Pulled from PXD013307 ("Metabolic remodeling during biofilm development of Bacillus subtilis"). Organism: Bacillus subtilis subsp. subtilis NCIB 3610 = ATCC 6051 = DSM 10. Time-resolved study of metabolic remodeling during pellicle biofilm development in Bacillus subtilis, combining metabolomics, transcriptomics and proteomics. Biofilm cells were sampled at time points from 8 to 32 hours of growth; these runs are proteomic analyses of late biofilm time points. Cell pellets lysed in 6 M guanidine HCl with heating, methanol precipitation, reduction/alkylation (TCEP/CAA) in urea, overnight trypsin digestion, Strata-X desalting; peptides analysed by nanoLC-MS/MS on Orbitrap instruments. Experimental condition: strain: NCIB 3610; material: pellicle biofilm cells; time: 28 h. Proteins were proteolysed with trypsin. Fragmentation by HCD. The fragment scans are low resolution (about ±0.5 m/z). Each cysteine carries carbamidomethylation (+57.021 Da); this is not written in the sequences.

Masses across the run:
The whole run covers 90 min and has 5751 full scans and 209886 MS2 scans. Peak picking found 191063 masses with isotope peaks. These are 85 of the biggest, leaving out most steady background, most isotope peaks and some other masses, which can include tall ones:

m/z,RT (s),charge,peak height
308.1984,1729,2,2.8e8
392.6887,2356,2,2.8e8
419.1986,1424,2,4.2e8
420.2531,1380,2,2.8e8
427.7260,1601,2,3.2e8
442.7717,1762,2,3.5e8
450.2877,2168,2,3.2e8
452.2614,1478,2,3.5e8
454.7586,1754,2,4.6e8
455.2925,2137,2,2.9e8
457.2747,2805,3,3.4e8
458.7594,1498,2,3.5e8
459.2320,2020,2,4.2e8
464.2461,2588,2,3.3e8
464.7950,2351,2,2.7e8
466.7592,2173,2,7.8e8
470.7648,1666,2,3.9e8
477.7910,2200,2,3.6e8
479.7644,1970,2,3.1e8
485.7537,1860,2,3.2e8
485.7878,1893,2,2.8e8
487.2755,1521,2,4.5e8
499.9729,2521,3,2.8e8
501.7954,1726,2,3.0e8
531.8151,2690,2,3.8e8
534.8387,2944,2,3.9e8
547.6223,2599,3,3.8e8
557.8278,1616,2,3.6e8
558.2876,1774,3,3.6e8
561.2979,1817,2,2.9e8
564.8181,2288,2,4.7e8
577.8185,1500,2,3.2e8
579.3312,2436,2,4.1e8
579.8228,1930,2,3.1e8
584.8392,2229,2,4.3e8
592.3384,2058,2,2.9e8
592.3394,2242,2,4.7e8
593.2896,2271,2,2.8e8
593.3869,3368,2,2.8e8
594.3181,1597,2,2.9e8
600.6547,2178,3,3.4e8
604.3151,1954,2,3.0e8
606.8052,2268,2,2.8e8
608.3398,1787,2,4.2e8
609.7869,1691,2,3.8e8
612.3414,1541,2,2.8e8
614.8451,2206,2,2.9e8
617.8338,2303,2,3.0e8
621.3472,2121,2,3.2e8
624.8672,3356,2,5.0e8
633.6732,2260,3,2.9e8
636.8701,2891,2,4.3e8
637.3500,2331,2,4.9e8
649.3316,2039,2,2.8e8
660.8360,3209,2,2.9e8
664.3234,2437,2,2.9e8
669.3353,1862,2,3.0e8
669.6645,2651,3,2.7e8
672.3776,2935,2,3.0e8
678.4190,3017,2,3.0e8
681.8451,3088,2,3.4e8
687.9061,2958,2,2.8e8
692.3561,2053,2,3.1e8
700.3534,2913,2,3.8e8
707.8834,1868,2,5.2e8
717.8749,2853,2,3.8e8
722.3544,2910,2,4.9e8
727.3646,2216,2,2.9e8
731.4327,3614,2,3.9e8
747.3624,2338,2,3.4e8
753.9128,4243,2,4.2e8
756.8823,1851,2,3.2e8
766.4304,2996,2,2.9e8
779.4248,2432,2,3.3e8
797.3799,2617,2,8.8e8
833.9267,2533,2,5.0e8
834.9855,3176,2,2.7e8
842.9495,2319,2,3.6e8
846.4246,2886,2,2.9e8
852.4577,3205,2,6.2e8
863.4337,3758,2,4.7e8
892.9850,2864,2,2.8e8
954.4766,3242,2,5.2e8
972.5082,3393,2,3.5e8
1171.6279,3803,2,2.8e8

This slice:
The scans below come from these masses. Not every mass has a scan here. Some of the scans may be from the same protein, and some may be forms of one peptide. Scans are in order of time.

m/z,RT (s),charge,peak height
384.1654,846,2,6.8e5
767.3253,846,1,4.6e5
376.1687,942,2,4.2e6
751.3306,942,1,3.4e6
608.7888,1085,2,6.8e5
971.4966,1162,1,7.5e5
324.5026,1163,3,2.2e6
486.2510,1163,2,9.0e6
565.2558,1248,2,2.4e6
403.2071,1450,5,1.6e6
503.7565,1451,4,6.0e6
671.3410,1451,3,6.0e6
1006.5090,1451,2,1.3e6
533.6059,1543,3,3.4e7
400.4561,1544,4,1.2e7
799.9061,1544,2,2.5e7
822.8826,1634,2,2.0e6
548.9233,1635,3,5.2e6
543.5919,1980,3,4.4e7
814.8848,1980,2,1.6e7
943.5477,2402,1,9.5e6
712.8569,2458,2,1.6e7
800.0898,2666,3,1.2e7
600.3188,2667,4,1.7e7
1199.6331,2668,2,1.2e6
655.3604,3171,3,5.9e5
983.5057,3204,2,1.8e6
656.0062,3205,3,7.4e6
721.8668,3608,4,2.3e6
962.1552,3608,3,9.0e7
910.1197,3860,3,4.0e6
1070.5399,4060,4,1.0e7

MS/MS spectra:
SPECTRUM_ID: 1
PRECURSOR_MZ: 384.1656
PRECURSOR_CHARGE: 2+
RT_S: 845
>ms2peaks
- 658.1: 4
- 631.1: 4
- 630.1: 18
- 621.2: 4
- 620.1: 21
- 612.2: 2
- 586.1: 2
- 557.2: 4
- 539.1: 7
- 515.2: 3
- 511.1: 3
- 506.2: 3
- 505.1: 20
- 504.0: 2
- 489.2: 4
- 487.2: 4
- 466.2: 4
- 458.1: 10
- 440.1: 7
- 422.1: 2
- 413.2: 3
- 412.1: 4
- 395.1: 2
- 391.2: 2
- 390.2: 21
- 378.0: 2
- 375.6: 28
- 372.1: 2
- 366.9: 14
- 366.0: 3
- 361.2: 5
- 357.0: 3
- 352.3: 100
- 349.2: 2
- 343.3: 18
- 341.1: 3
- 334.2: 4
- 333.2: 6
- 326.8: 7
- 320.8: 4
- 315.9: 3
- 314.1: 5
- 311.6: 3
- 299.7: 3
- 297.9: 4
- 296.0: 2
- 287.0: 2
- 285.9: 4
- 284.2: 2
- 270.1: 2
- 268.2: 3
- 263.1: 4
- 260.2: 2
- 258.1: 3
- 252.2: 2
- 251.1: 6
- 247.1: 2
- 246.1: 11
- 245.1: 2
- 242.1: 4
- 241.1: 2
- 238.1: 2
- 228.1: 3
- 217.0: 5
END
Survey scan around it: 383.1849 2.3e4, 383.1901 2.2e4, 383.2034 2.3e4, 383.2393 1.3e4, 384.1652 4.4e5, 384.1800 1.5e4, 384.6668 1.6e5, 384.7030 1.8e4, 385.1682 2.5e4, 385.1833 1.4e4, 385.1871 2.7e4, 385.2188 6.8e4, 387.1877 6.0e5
Assignments:
mz,ion
390.2,y4
620.1,y6
505.1,y5
246.1,y2
333.2,y3
263.1,b2
506.2,y5 iso1
391.2,y4 iso1
378.0,b3
Ranked matches:
1) M[Oxidation]DDGSVK (prob. 99%)
Source protein: Cryptic catabolic NAD-specific glutamate dehydrogenase GudB (gudB, P50735)

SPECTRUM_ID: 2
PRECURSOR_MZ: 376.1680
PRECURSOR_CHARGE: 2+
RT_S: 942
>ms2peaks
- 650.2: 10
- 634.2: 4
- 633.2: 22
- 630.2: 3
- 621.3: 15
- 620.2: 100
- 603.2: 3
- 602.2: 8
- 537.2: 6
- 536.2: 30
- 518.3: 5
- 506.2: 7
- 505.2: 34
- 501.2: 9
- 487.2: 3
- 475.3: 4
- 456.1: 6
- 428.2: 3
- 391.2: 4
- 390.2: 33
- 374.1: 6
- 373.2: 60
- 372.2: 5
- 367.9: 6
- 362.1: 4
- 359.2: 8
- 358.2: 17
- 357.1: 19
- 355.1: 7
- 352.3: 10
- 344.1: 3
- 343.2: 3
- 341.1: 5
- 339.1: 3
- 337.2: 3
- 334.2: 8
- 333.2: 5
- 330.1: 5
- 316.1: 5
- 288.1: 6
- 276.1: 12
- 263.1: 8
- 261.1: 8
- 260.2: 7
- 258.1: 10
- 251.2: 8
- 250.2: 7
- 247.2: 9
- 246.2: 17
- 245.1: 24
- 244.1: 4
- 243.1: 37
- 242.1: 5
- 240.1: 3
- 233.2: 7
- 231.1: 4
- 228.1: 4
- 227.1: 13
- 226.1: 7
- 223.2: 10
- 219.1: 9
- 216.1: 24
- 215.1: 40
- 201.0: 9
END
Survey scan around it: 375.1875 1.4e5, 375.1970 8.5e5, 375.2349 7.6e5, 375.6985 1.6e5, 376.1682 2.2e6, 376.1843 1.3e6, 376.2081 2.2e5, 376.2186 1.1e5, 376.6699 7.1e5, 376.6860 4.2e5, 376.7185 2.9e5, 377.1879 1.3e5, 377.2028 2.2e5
Against scan 1, the neutral mass is about 16.00 Da lighter. The peaks in common include scan 1's y3, y4, y5 and y6. Moved by the same mass: that scan's b3 to 362.1.
Assignments:
mz,ion
620.2,y6
373.2,y4-17
505.2,y5
390.2,y4
621.3,y6 iso1
219.1,a2
602.2,y6-18
374.1,y4-17 iso1
372.2,y4-18
333.2,y3
391.2,y4 iso1
362.1,b3
487.2,y5-18
344.1,b3-18
Ranked matches:
1) MDDGSVK (prob. 99%)
Source protein: Cryptic catabolic NAD-specific glutamate dehydrogenase GudB (gudB, P50735)

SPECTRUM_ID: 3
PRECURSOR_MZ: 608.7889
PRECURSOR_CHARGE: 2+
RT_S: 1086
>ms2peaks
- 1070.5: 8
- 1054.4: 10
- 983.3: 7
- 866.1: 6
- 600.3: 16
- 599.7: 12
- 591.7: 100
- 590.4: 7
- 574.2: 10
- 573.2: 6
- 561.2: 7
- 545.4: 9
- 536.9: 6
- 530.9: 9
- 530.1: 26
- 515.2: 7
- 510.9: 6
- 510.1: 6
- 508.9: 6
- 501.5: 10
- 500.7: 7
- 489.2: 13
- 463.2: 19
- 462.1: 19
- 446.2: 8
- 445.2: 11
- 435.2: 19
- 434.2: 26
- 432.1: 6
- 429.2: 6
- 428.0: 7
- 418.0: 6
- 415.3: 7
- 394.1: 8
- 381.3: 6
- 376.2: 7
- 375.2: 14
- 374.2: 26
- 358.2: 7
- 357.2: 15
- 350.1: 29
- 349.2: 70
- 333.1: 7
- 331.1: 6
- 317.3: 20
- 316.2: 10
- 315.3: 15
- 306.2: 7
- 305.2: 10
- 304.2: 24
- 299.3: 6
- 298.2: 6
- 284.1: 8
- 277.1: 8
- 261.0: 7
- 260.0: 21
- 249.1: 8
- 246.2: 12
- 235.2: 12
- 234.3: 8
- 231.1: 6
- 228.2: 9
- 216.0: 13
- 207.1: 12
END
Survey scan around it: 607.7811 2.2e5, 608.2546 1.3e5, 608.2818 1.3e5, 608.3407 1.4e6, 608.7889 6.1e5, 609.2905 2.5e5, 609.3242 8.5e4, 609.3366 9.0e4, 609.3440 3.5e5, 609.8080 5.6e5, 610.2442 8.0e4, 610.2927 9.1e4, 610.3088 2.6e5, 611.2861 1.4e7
Assignments:
mz,ion
349.2,y3 or b3
463.2,b4
235.2,b2
207.1,a2
599.7,precursor-18^2
445.2,b4-18
1070.5,b9
Ranked matches:
1) SFNNIYEMAK (prob. 25%)
Source protein: a variant or close relative of Cryptic catabolic NAD-specific glutamate dehydrogenase GudB (gudB, P50735), if the peptide is right

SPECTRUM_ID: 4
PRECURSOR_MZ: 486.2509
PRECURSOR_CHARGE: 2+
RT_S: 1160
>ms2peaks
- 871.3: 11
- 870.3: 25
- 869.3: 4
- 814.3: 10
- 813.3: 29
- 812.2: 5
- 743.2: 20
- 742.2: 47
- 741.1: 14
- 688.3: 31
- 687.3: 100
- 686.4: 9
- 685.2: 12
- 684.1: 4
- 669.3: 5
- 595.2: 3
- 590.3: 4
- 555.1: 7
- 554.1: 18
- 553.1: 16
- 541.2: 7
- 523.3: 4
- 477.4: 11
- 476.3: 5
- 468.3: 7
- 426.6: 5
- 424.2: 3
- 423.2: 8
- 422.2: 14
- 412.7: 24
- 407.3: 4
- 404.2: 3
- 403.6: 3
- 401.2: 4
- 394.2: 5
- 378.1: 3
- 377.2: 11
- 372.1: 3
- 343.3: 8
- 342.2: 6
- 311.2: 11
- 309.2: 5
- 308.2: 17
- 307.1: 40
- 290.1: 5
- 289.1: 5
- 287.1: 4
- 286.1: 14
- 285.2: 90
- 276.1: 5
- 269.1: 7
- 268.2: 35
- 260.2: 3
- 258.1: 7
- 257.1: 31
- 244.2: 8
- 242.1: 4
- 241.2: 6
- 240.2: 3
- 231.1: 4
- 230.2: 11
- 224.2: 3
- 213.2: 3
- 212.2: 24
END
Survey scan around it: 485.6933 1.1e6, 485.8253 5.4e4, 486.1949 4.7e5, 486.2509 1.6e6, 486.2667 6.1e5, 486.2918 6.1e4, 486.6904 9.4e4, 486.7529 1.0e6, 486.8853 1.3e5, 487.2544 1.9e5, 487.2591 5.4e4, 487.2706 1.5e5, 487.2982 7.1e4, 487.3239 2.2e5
Assignments:
mz,ion
687.3,y6
285.2,b2
257.1,a2
688.3,y6 iso1
412.7,y7^2
377.2,y3
477.4,precursor-18^2
669.3,y6-18
476.3,y4
276.1,y2
590.3,y5
595.2,b5
378.1,y3 iso1
Ranked matches:
1) FHPNVTEK (prob. 99%)
Source protein: Cryptic catabolic NAD-specific glutamate dehydrogenase GudB (gudB, P50735)

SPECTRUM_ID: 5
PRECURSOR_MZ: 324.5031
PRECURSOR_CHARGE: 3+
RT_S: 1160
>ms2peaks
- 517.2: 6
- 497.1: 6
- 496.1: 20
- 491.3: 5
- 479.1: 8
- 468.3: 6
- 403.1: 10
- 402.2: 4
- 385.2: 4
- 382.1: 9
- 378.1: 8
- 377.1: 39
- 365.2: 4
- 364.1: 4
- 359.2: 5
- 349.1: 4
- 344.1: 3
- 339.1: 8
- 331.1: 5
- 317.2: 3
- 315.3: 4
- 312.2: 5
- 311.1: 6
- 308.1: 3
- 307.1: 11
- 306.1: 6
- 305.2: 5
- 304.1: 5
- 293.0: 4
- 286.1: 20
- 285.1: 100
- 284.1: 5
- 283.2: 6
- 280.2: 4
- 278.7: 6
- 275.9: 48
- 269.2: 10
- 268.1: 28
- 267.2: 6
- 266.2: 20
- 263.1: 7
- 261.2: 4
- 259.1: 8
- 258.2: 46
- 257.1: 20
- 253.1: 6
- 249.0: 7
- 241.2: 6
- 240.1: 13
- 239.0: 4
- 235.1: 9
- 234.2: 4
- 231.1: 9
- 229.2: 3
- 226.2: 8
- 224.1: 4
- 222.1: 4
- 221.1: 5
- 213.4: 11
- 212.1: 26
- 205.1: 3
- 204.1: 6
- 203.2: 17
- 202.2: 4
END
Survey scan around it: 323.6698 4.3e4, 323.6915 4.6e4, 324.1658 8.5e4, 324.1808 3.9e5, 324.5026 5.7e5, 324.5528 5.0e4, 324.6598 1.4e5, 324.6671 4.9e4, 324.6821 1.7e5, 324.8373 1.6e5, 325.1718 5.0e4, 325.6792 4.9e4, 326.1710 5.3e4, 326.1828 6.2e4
Assignments:
mz,ion
285.1,b2
275.9,y2 or y7^3
377.1,y3
496.1,b4
257.1,a2
382.1,b3
378.1,y3 iso1
497.1,b4 iso1
Ranked matches:
1) FHPNVTEK (prob. 90%)
Source protein: Cryptic catabolic NAD-specific glutamate dehydrogenase GudB (gudB, P50735)

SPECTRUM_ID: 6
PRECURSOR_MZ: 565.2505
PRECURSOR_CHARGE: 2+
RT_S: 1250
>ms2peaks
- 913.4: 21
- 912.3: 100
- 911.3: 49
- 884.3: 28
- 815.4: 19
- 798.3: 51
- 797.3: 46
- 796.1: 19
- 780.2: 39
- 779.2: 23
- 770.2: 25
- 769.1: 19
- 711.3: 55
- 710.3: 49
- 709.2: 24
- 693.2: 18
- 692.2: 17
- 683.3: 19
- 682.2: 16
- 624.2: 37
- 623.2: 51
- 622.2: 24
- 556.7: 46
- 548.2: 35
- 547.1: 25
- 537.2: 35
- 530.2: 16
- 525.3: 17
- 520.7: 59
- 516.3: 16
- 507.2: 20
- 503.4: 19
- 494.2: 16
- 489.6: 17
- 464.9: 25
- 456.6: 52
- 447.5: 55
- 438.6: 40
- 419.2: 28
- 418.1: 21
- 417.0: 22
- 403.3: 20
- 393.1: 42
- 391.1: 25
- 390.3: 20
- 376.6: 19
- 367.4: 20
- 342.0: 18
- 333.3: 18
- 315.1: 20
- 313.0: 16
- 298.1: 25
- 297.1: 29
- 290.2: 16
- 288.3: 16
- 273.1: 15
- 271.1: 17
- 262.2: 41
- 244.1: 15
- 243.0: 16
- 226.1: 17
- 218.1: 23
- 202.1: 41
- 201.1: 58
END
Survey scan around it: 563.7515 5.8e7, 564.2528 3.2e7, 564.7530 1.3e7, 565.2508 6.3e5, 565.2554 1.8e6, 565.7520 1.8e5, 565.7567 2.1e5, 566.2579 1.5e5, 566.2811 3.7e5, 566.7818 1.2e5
Assignments: none
Ranked matches: unassigned

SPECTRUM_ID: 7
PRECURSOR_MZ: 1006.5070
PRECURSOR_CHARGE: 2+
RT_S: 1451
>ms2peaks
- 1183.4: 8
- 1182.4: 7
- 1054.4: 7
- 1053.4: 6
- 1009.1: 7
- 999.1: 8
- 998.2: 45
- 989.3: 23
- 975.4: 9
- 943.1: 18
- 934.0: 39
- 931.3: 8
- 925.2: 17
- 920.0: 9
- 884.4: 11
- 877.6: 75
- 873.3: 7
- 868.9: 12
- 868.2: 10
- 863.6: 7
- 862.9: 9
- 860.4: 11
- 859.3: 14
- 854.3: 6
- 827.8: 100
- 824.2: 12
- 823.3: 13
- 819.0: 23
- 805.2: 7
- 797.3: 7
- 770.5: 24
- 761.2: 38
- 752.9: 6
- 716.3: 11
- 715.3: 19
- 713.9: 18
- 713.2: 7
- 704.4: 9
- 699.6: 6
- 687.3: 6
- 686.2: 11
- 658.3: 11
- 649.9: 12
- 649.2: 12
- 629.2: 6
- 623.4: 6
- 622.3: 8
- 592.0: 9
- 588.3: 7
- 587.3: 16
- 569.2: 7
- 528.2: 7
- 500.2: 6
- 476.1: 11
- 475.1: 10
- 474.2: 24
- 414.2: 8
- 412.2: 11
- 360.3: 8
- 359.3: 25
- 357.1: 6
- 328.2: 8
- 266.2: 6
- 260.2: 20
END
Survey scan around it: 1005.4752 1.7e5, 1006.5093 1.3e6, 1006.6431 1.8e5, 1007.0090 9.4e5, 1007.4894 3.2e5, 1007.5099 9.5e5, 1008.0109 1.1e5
Assignments:
mz,ion
827.8,b15^2
359.3,y3
474.2,y4
260.2,y2
715.3,y6
587.3,y5
823.3,b8
649.2,b12^2
686.2,b7
716.3,y6 iso1
658.3,a7
475.1,y4 iso1
360.3,y3 iso1
414.2,b4
713.2,b13^2
1182.4,b11
805.2,b8-18
528.2,b5
588.3,y5 iso1
629.2,b6
500.2,a5
687.3,b7 iso1
1053.4,b10
Ranked matches:
1) AADRNTGHTEEDKLDVLK (prob. 99%)
Source protein: Cryptic catabolic NAD-specific glutamate dehydrogenase GudB (gudB, P50735)

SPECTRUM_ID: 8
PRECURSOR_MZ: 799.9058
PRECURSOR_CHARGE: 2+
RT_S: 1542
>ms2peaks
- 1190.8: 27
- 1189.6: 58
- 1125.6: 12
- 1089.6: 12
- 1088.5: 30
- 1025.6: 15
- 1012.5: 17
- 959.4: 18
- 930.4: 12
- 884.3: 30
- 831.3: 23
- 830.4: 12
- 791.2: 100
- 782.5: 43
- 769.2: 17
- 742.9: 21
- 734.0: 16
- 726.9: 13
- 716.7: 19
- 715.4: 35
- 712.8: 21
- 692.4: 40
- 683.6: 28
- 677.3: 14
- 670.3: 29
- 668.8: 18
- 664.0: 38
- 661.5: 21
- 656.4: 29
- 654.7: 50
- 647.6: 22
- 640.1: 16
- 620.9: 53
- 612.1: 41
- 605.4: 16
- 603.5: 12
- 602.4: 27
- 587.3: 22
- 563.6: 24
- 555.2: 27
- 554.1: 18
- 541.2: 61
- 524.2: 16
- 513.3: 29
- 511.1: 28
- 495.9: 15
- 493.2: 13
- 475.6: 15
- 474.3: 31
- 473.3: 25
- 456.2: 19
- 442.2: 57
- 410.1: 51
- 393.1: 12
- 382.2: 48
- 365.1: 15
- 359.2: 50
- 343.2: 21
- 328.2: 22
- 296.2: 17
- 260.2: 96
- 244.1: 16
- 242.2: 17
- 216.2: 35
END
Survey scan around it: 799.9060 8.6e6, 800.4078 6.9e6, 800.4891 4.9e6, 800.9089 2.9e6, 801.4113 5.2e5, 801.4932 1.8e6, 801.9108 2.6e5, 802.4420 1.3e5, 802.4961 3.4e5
Relative to scan 7, this peptide measures about 413.20 Da lighter. Shared peaks include that scan's y2, y3, y4, y5 and y6. Shifted by that mass, divided by the ion's charge: that scan's b6 to 216.2 (b2 here), b8 to 410.1 (b4 here), b10 to 640.1 (b6 here), b11 to 769.2 (b7 here), b15^2 to 620.9 (b11^2 here).
Assignments:
mz,ion
791.2,precursor-18^2
260.2,y2
1189.6,y10
620.9,b11^2
410.1,b4
359.2,y3
382.2,a4
692.4,y12^2
664.0,y11^2
216.2,b2
715.4,y6
474.3,y4
884.3,b8
1088.5,y9
511.1,b5
1190.8,y10 iso1
587.3,y5
742.9,y13^2
456.2,y4-18
769.2,b7
242.2,y2-18
1012.5,b9
640.1,b6
493.2,b5-18
726.9,b13^2
393.1,b4-17
830.4,y7
1125.6,b10
1089.6,y9 iso1
Ranked matches:
1) NTGHTEEDKLDVLK (prob. 99%)
Source protein: Cryptic catabolic NAD-specific glutamate dehydrogenase GudB (gudB, P50735)

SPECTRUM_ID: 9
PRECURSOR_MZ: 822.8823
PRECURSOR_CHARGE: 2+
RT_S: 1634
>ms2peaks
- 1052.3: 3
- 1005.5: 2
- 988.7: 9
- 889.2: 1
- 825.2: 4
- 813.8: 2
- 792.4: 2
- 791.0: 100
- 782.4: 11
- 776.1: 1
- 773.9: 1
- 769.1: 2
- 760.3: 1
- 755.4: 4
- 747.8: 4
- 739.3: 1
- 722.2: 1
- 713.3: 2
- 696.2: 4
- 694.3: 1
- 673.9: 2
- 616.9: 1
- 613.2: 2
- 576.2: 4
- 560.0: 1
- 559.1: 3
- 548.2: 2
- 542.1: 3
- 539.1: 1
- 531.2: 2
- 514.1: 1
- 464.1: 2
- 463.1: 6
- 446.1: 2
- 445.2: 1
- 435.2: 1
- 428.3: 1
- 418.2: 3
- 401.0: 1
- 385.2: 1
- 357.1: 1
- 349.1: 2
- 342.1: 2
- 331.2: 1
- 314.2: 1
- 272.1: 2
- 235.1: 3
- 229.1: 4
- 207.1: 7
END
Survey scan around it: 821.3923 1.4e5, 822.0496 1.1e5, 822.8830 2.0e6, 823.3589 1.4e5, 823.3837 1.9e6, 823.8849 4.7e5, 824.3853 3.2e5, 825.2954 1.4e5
Assignments:
mz,ion
207.1,a2
463.1,b4
576.2,b5
235.1,b2
1052.3,y8-17
542.1,y4-17
464.1,b4 iso1
Ranked matches:
1) SFNNIYEM[Oxidation]ANNRR (prob. 99%)
Source protein: Cryptic catabolic NAD-specific glutamate dehydrogenase GudB (gudB, P50735)

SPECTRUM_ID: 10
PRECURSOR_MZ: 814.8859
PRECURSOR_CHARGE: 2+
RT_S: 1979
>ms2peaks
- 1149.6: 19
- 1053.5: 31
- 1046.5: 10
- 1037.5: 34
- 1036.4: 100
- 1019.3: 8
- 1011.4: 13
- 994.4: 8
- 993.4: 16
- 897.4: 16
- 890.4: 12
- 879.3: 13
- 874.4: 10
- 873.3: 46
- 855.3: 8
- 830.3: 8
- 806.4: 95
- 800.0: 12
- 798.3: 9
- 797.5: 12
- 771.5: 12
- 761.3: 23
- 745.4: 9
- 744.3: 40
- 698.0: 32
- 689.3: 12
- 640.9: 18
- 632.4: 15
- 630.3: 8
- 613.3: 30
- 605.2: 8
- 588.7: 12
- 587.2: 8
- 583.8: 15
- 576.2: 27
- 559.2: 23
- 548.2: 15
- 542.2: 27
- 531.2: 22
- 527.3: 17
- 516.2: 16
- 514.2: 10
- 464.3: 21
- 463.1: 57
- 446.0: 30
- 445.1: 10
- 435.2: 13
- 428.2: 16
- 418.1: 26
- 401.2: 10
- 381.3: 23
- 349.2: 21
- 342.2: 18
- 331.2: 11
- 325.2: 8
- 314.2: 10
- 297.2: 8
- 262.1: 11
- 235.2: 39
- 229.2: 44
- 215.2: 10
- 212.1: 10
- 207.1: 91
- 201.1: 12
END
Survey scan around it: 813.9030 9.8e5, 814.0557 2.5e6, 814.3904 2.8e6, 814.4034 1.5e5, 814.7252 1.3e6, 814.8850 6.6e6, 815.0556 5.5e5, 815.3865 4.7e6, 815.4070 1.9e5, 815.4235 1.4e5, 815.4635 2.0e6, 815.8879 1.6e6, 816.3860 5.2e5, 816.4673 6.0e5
Against scan 9, this peptide measures about 15.99 Da lighter. Shared peaks include that scan's b2, b4 and b5.
Assignments:
mz,ion
207.1,a2
463.1,b4
235.2,b2
698.0,y11^2
1053.5,y8
613.3,y5-17
446.0,b4-17
576.2,b5
542.2,y4-17
559.2,y4 or b5-17
761.3,y6
381.3,y6^2
349.2,b3
464.3,b4 iso1
1149.6,y9-17
640.9,y10^2
527.3,y8^2
428.2,y3-17
548.2,a5
583.8,y9^2
435.2,a4
890.4,y7
771.5,y12^2
331.2,y2
314.2,y2-17
445.1,y3 or b4-18
630.3,y5
Ranked matches:
1) SFNNIYEMANNRR (prob. 99%)
Source protein: Cryptic catabolic NAD-specific glutamate dehydrogenase GudB (gudB, P50735)

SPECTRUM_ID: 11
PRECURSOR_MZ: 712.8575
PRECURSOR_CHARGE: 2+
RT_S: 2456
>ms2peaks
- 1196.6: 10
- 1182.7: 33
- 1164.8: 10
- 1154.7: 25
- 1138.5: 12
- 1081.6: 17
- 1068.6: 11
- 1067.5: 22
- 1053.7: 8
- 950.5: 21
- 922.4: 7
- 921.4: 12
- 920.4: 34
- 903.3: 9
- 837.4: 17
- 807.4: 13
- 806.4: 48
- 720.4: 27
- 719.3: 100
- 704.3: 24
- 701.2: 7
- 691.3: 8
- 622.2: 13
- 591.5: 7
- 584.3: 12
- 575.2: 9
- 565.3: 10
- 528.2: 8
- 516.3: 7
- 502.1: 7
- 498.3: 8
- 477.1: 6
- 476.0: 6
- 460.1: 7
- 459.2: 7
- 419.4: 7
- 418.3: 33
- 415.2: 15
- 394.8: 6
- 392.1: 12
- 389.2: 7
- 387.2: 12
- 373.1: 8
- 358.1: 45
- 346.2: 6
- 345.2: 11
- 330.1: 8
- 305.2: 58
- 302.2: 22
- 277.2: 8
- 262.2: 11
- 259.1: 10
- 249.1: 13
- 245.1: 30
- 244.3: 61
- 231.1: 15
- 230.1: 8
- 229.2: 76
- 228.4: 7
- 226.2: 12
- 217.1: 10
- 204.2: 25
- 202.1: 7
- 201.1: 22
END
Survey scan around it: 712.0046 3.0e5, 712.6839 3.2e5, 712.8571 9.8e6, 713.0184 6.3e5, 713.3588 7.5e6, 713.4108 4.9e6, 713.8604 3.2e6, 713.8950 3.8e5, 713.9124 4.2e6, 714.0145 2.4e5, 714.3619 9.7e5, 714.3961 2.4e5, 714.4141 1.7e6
Assignments:
mz,ion
719.3,y7
229.2,b2
305.2,y3
806.4,y8
358.1,b3
920.4,y9
418.3,y4
720.4,y7 iso1
204.2,y2
201.1,a2
1067.5,y10
622.2,y6
807.4,y8 iso1
921.4,y9 iso1
1068.6,y10 iso1
1196.6,y11
565.3,y5
903.3,y9-17
330.1,a3
419.4,y4 iso1
394.8,y8-18^2
Ranked matches:
1) IDEFNSPGFITGK (prob. 99%)
Source protein: Cryptic catabolic NAD-specific glutamate dehydrogenase GudB (gudB, P50735)

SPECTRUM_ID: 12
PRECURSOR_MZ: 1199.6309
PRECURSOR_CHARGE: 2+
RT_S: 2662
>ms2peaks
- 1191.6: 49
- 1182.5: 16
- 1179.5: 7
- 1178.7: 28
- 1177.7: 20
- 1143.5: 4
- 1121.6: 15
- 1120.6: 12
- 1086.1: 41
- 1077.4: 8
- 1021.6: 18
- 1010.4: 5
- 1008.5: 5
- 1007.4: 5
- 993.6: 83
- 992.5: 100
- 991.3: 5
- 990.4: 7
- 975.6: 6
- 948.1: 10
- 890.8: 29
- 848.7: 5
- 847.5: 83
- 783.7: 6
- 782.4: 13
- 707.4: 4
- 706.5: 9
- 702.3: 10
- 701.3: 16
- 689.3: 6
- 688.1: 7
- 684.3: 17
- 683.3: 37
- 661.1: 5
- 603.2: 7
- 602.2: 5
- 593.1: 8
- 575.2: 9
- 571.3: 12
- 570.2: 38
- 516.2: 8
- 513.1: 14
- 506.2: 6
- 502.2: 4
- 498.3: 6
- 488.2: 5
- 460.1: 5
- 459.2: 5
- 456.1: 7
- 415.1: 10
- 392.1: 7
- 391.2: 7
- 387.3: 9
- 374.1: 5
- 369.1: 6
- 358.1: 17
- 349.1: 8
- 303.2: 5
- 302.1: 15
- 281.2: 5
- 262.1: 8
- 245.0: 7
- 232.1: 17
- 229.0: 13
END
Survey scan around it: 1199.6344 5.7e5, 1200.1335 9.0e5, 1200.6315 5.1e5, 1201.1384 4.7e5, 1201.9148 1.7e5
Compared with scan 11, the neutral mass is about 973.55 Da heavier. Recurring here: scan 11's b2 and b3. Shifted by that mass: scan 11's y2 to 1177.7 (y12 here).
Assignments:
mz,ion
992.5,y10
1191.6,precursor-17^2
1086.1,y21^2
570.2,y6
683.3,y7
890.8,y18^2
1177.7,y12
232.1,y2
358.1,b3
684.3,y7 iso1
513.1,y5
229.0,b2
782.4,y8
571.3,y6 iso1
1120.6,y11
990.4,b9-17
456.1,y4
975.6,y10-17
369.1,y3
602.2,b5-17
991.3,b9-17 iso1
1007.4,b9
Ranked matches:
1) IDEFNSPGFITGKPLVLGGSHGR (prob. 99%)
Source protein: Cryptic catabolic NAD-specific glutamate dehydrogenase GudB (gudB, P50735)

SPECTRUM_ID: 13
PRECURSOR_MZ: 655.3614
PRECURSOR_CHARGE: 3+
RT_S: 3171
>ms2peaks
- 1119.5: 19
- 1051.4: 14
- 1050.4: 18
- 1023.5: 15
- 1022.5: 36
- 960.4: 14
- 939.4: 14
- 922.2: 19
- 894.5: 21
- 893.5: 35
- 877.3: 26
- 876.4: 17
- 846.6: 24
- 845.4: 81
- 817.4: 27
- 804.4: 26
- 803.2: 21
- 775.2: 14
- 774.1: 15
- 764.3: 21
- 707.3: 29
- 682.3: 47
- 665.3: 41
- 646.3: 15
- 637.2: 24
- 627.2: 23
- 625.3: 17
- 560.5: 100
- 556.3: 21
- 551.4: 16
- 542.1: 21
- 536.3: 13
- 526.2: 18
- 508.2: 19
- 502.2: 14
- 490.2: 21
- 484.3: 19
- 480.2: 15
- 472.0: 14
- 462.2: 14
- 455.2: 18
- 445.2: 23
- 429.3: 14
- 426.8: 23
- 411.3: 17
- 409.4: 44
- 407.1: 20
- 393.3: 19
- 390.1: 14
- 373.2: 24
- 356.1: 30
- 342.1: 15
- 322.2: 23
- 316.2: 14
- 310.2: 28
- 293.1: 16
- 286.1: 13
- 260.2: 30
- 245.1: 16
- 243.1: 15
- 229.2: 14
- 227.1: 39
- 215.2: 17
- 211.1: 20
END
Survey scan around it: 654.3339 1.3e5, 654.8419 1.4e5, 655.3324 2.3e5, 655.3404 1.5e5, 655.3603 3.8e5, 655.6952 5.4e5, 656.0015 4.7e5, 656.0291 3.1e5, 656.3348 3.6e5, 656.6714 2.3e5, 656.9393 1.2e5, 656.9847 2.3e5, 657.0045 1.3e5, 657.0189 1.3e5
Assignments:
mz,ion
560.5,y9^2
845.4,b7
682.3,b6
665.3,y5
1022.5,y8
893.5,y7
260.2,y2
373.2,y3
846.6,b7 iso1
764.3,y6
894.5,y7 iso1
484.3,y4-18 or a4
1119.5,y9
876.4,y7-17
625.3,b5
243.1,y2-17
1023.5,y8 iso1
502.2,y4
472.0,b8^2
536.3,b9^2
286.1,a3
Ranked matches:
1) ALEK[Butyryl]LGYPEEVYELLK (prob. 80%)
Source protein: Cryptic catabolic NAD-specific glutamate dehydrogenase GudB (gudB, P50735), if the peptide is right

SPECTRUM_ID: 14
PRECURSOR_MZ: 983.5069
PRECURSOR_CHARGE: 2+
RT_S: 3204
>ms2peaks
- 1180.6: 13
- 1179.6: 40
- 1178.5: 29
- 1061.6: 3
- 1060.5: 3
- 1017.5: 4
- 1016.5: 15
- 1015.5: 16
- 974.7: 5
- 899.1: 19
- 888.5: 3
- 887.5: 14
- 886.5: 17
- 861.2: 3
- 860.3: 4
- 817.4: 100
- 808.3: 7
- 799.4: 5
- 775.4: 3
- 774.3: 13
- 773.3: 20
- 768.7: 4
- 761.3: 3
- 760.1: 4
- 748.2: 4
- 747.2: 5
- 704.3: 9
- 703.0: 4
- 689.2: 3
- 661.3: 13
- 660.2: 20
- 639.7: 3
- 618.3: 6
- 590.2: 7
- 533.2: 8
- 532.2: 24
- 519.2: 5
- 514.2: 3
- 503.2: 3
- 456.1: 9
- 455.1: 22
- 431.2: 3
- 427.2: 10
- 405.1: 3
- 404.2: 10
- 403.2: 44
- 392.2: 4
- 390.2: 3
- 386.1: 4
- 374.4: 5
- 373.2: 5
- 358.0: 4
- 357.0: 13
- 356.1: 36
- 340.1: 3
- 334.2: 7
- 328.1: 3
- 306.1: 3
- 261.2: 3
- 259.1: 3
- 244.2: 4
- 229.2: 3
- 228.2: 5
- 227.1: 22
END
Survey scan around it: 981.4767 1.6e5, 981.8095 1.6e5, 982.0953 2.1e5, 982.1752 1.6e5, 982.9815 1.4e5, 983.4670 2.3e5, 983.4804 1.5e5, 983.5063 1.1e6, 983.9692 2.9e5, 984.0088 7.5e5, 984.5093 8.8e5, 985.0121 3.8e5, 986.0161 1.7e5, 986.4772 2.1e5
Assignments:
mz,ion
403.2,y3
1178.5,y9
532.2,y4
660.2,y5
773.3,y6
886.5,y7
1015.5,y8
774.3,y6 iso1
404.2,y3 iso1
704.3,y11^2
533.2,y4 iso1
334.2,b3
386.1,y3-17
514.2,y4-18
689.2,b6
431.2,b4
Ranked matches:
1) LGYPEEVYELLKEPMR (prob. 99%)
Source protein: Cryptic catabolic NAD-specific glutamate dehydrogenase GudB (gudB, P50735)

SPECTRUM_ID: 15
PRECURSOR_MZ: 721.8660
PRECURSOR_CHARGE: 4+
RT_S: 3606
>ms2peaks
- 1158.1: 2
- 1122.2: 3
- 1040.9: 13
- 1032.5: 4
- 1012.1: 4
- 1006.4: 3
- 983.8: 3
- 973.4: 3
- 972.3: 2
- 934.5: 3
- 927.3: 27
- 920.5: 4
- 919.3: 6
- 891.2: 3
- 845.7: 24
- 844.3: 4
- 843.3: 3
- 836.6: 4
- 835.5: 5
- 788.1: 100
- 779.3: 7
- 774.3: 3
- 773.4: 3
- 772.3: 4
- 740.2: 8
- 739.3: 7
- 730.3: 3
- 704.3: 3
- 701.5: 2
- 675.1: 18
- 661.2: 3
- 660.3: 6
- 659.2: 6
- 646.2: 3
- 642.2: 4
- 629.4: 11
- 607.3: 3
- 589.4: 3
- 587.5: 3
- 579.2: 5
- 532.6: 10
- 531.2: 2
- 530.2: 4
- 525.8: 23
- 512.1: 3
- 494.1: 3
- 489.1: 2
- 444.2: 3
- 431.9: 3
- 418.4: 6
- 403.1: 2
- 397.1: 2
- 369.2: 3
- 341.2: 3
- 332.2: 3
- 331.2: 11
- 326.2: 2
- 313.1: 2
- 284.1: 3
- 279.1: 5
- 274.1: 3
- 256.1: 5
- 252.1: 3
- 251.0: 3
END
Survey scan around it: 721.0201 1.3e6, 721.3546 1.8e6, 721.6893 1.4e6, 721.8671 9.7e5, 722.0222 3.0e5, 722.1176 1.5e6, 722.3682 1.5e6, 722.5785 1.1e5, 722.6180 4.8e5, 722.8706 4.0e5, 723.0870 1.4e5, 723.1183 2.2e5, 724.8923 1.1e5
Assignments:
mz,ion
788.1,y13^2
927.3,y15^2
845.7,y14^2
525.8,y13^3
675.1,y17^3 or y11^2
1040.9,y18^2
331.2,y2
532.6,y8^2
835.5,y6
256.1,b3
844.3,b9-18
1012.1,y17^2
1032.5,b11
369.2,b4
704.3,b14^2
313.1,y2-18
Ranked matches:
1) VVGISDAYGGLYDPEGLDIDYLLDRR (prob. 99%)
Source protein: Cryptic catabolic NAD-specific glutamate dehydrogenase GudB (gudB, P50735)

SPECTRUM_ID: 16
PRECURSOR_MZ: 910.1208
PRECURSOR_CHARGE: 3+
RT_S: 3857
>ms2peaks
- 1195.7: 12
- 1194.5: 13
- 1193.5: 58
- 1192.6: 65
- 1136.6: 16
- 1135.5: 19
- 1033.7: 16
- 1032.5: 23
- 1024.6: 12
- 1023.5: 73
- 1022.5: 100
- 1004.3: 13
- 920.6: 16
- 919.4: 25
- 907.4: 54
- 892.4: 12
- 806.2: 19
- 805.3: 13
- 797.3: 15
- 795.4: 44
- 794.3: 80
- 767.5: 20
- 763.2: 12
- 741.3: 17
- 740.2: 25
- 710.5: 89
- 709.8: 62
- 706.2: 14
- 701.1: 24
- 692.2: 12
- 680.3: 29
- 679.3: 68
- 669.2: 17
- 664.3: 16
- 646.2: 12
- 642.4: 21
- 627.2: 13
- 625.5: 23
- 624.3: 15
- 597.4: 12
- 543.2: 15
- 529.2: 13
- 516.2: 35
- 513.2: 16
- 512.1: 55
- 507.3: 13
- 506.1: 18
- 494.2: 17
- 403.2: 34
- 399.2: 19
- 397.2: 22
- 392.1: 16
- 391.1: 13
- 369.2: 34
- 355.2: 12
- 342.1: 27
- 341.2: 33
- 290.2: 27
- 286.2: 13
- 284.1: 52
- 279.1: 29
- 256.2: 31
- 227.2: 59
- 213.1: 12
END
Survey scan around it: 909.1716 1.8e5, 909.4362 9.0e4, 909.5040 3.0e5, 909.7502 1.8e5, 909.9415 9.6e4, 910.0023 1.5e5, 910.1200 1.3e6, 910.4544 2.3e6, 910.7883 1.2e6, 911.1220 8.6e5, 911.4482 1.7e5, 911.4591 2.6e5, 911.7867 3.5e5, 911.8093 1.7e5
Against scan 15, the neutral mass is about 156.09 Da lighter. Shared peaks include that scan's b3, b4 and b11. Shifted by that mass, divided by the ion's charge: scan 15's y6 to 679.3 (y5 here), y13^2 to 709.8 (y12^2 here), y14^2 to 767.5 (y13^2 here).
Assignments:
mz,ion
1022.5,y8
794.3,y6
1023.5,y8 iso1
679.3,y5
1192.6,y10
709.8,y12^2
1193.5,y10 iso1
907.4,y7
795.4,y6 iso1
516.2,y4
369.2,b4
403.2,y3
256.2,b3
680.3,y5 iso1
290.2,y2
919.4,b10
1032.5,b11
642.4,b7
767.5,y13^2
1135.5,y9
1136.6,y9 iso1
624.3,b7-18
797.3,b16^2
805.3,b8
Ranked matches:
1) VVGISDAYGGLYDPEGLDIDYLLDR (prob. 99%)
Source protein: Cryptic catabolic NAD-specific glutamate dehydrogenase GudB (gudB, P50735)

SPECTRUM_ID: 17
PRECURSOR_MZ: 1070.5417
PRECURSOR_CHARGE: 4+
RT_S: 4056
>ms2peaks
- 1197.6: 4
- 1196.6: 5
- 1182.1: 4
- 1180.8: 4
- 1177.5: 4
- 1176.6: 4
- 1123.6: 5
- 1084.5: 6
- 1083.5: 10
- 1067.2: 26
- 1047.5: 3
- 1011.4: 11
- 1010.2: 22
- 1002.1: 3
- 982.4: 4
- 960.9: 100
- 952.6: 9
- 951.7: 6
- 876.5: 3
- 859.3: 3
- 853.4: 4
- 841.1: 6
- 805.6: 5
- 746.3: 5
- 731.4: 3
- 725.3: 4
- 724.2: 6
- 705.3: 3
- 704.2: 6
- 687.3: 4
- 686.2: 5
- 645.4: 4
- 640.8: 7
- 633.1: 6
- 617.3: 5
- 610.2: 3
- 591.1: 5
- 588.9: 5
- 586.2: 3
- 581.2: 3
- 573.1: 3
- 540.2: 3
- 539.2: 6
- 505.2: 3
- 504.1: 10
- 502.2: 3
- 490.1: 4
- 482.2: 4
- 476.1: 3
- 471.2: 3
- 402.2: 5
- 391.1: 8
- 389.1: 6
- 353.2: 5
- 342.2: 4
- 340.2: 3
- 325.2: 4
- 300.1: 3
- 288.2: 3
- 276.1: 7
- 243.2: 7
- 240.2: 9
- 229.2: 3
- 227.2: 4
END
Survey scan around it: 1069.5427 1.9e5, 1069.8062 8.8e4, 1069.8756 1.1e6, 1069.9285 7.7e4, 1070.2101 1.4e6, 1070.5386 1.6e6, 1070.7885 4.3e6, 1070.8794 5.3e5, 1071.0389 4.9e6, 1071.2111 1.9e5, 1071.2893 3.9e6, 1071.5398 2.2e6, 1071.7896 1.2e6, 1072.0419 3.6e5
Assignments:
mz,ion
960.9,y17^2 or b16^2
1010.2,y18^2
1083.5,y9
1084.5,y9 iso1
539.2,y4
704.2,b6
1196.6,y10
591.1,b5
402.2,y3
982.4,y8
1176.6,b10
853.4,y7
1197.6,y10 iso1
490.1,b4
1047.5,b9
288.2,y2
610.2,y5
Ranked matches:
1) LFNDTITNQELLELDCDILVPAAIENQITEENAHNIR (prob. 99%)
Source protein: Cryptic catabolic NAD-specific glutamate dehydrogenase GudB (gudB, P50735)

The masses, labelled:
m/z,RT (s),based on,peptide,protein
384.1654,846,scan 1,M[Oxidation]DDGSVK,gudB
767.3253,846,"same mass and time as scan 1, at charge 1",M[Oxidation]DDGSVK,gudB
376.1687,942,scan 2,MDDGSVK,gudB
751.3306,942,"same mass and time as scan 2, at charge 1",MDDGSVK,gudB
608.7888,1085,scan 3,SFNNIYEMAK (only a guess),"a variant or close relative of gudB, if the peptide is right"
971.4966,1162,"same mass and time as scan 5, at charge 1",FHPNVTEK,gudB
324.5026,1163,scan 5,FHPNVTEK,gudB
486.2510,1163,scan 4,FHPNVTEK,gudB
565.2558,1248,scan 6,no label,-
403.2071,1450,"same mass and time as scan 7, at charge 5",AADRNTGHTEEDKLDVLK,gudB
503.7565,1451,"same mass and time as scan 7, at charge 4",AADRNTGHTEEDKLDVLK,gudB
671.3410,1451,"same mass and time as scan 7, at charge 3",AADRNTGHTEEDKLDVLK,gudB
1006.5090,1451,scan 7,AADRNTGHTEEDKLDVLK,gudB
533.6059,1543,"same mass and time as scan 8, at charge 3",NTGHTEEDKLDVLK,gudB
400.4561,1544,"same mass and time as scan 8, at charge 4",NTGHTEEDKLDVLK,gudB
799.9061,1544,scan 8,NTGHTEEDKLDVLK,gudB
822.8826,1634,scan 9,SFNNIYEM[Oxidation]ANNRR,gudB
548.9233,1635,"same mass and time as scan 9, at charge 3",SFNNIYEM[Oxidation]ANNRR,gudB
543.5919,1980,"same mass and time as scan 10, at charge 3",SFNNIYEMANNRR,gudB
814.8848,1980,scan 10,SFNNIYEMANNRR,gudB
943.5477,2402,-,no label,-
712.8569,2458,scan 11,IDEFNSPGFITGK,gudB
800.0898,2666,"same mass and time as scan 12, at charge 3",IDEFNSPGFITGKPLVLGGSHGR,gudB
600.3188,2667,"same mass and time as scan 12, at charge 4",IDEFNSPGFITGKPLVLGGSHGR,gudB
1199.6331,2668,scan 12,IDEFNSPGFITGKPLVLGGSHGR,gudB
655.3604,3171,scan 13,ALEK[Butyryl]LGYPEEVYELLK (uncertain),"gudB, if the peptide is right"
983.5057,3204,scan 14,LGYPEEVYELLKEPMR,gudB
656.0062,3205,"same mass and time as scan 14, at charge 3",LGYPEEVYELLKEPMR,gudB
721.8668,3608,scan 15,VVGISDAYGGLYDPEGLDIDYLLDRR,gudB
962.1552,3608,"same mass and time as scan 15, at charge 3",VVGISDAYGGLYDPEGLDIDYLLDRR,gudB
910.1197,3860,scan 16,VVGISDAYGGLYDPEGLDIDYLLDR,gudB
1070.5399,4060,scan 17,LFNDTITNQELLELDCDILVPAAIENQITEENAHNIR,gudB

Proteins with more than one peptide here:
- Scans 1, 2, 4, 5, 7, 8, 9, 10, 11, 12, 14, 15, 16 and 17: 11 peptides of Cryptic catabolic NAD-specific glutamate dehydrogenase GudB (gudB, P50735). These scans cover residues 2-19, 32-47, 57-63, 85-92, 177-199, 250-275, 284-320 and 390-402 of its 427 residues. Scans 3 and 13 may belong here too.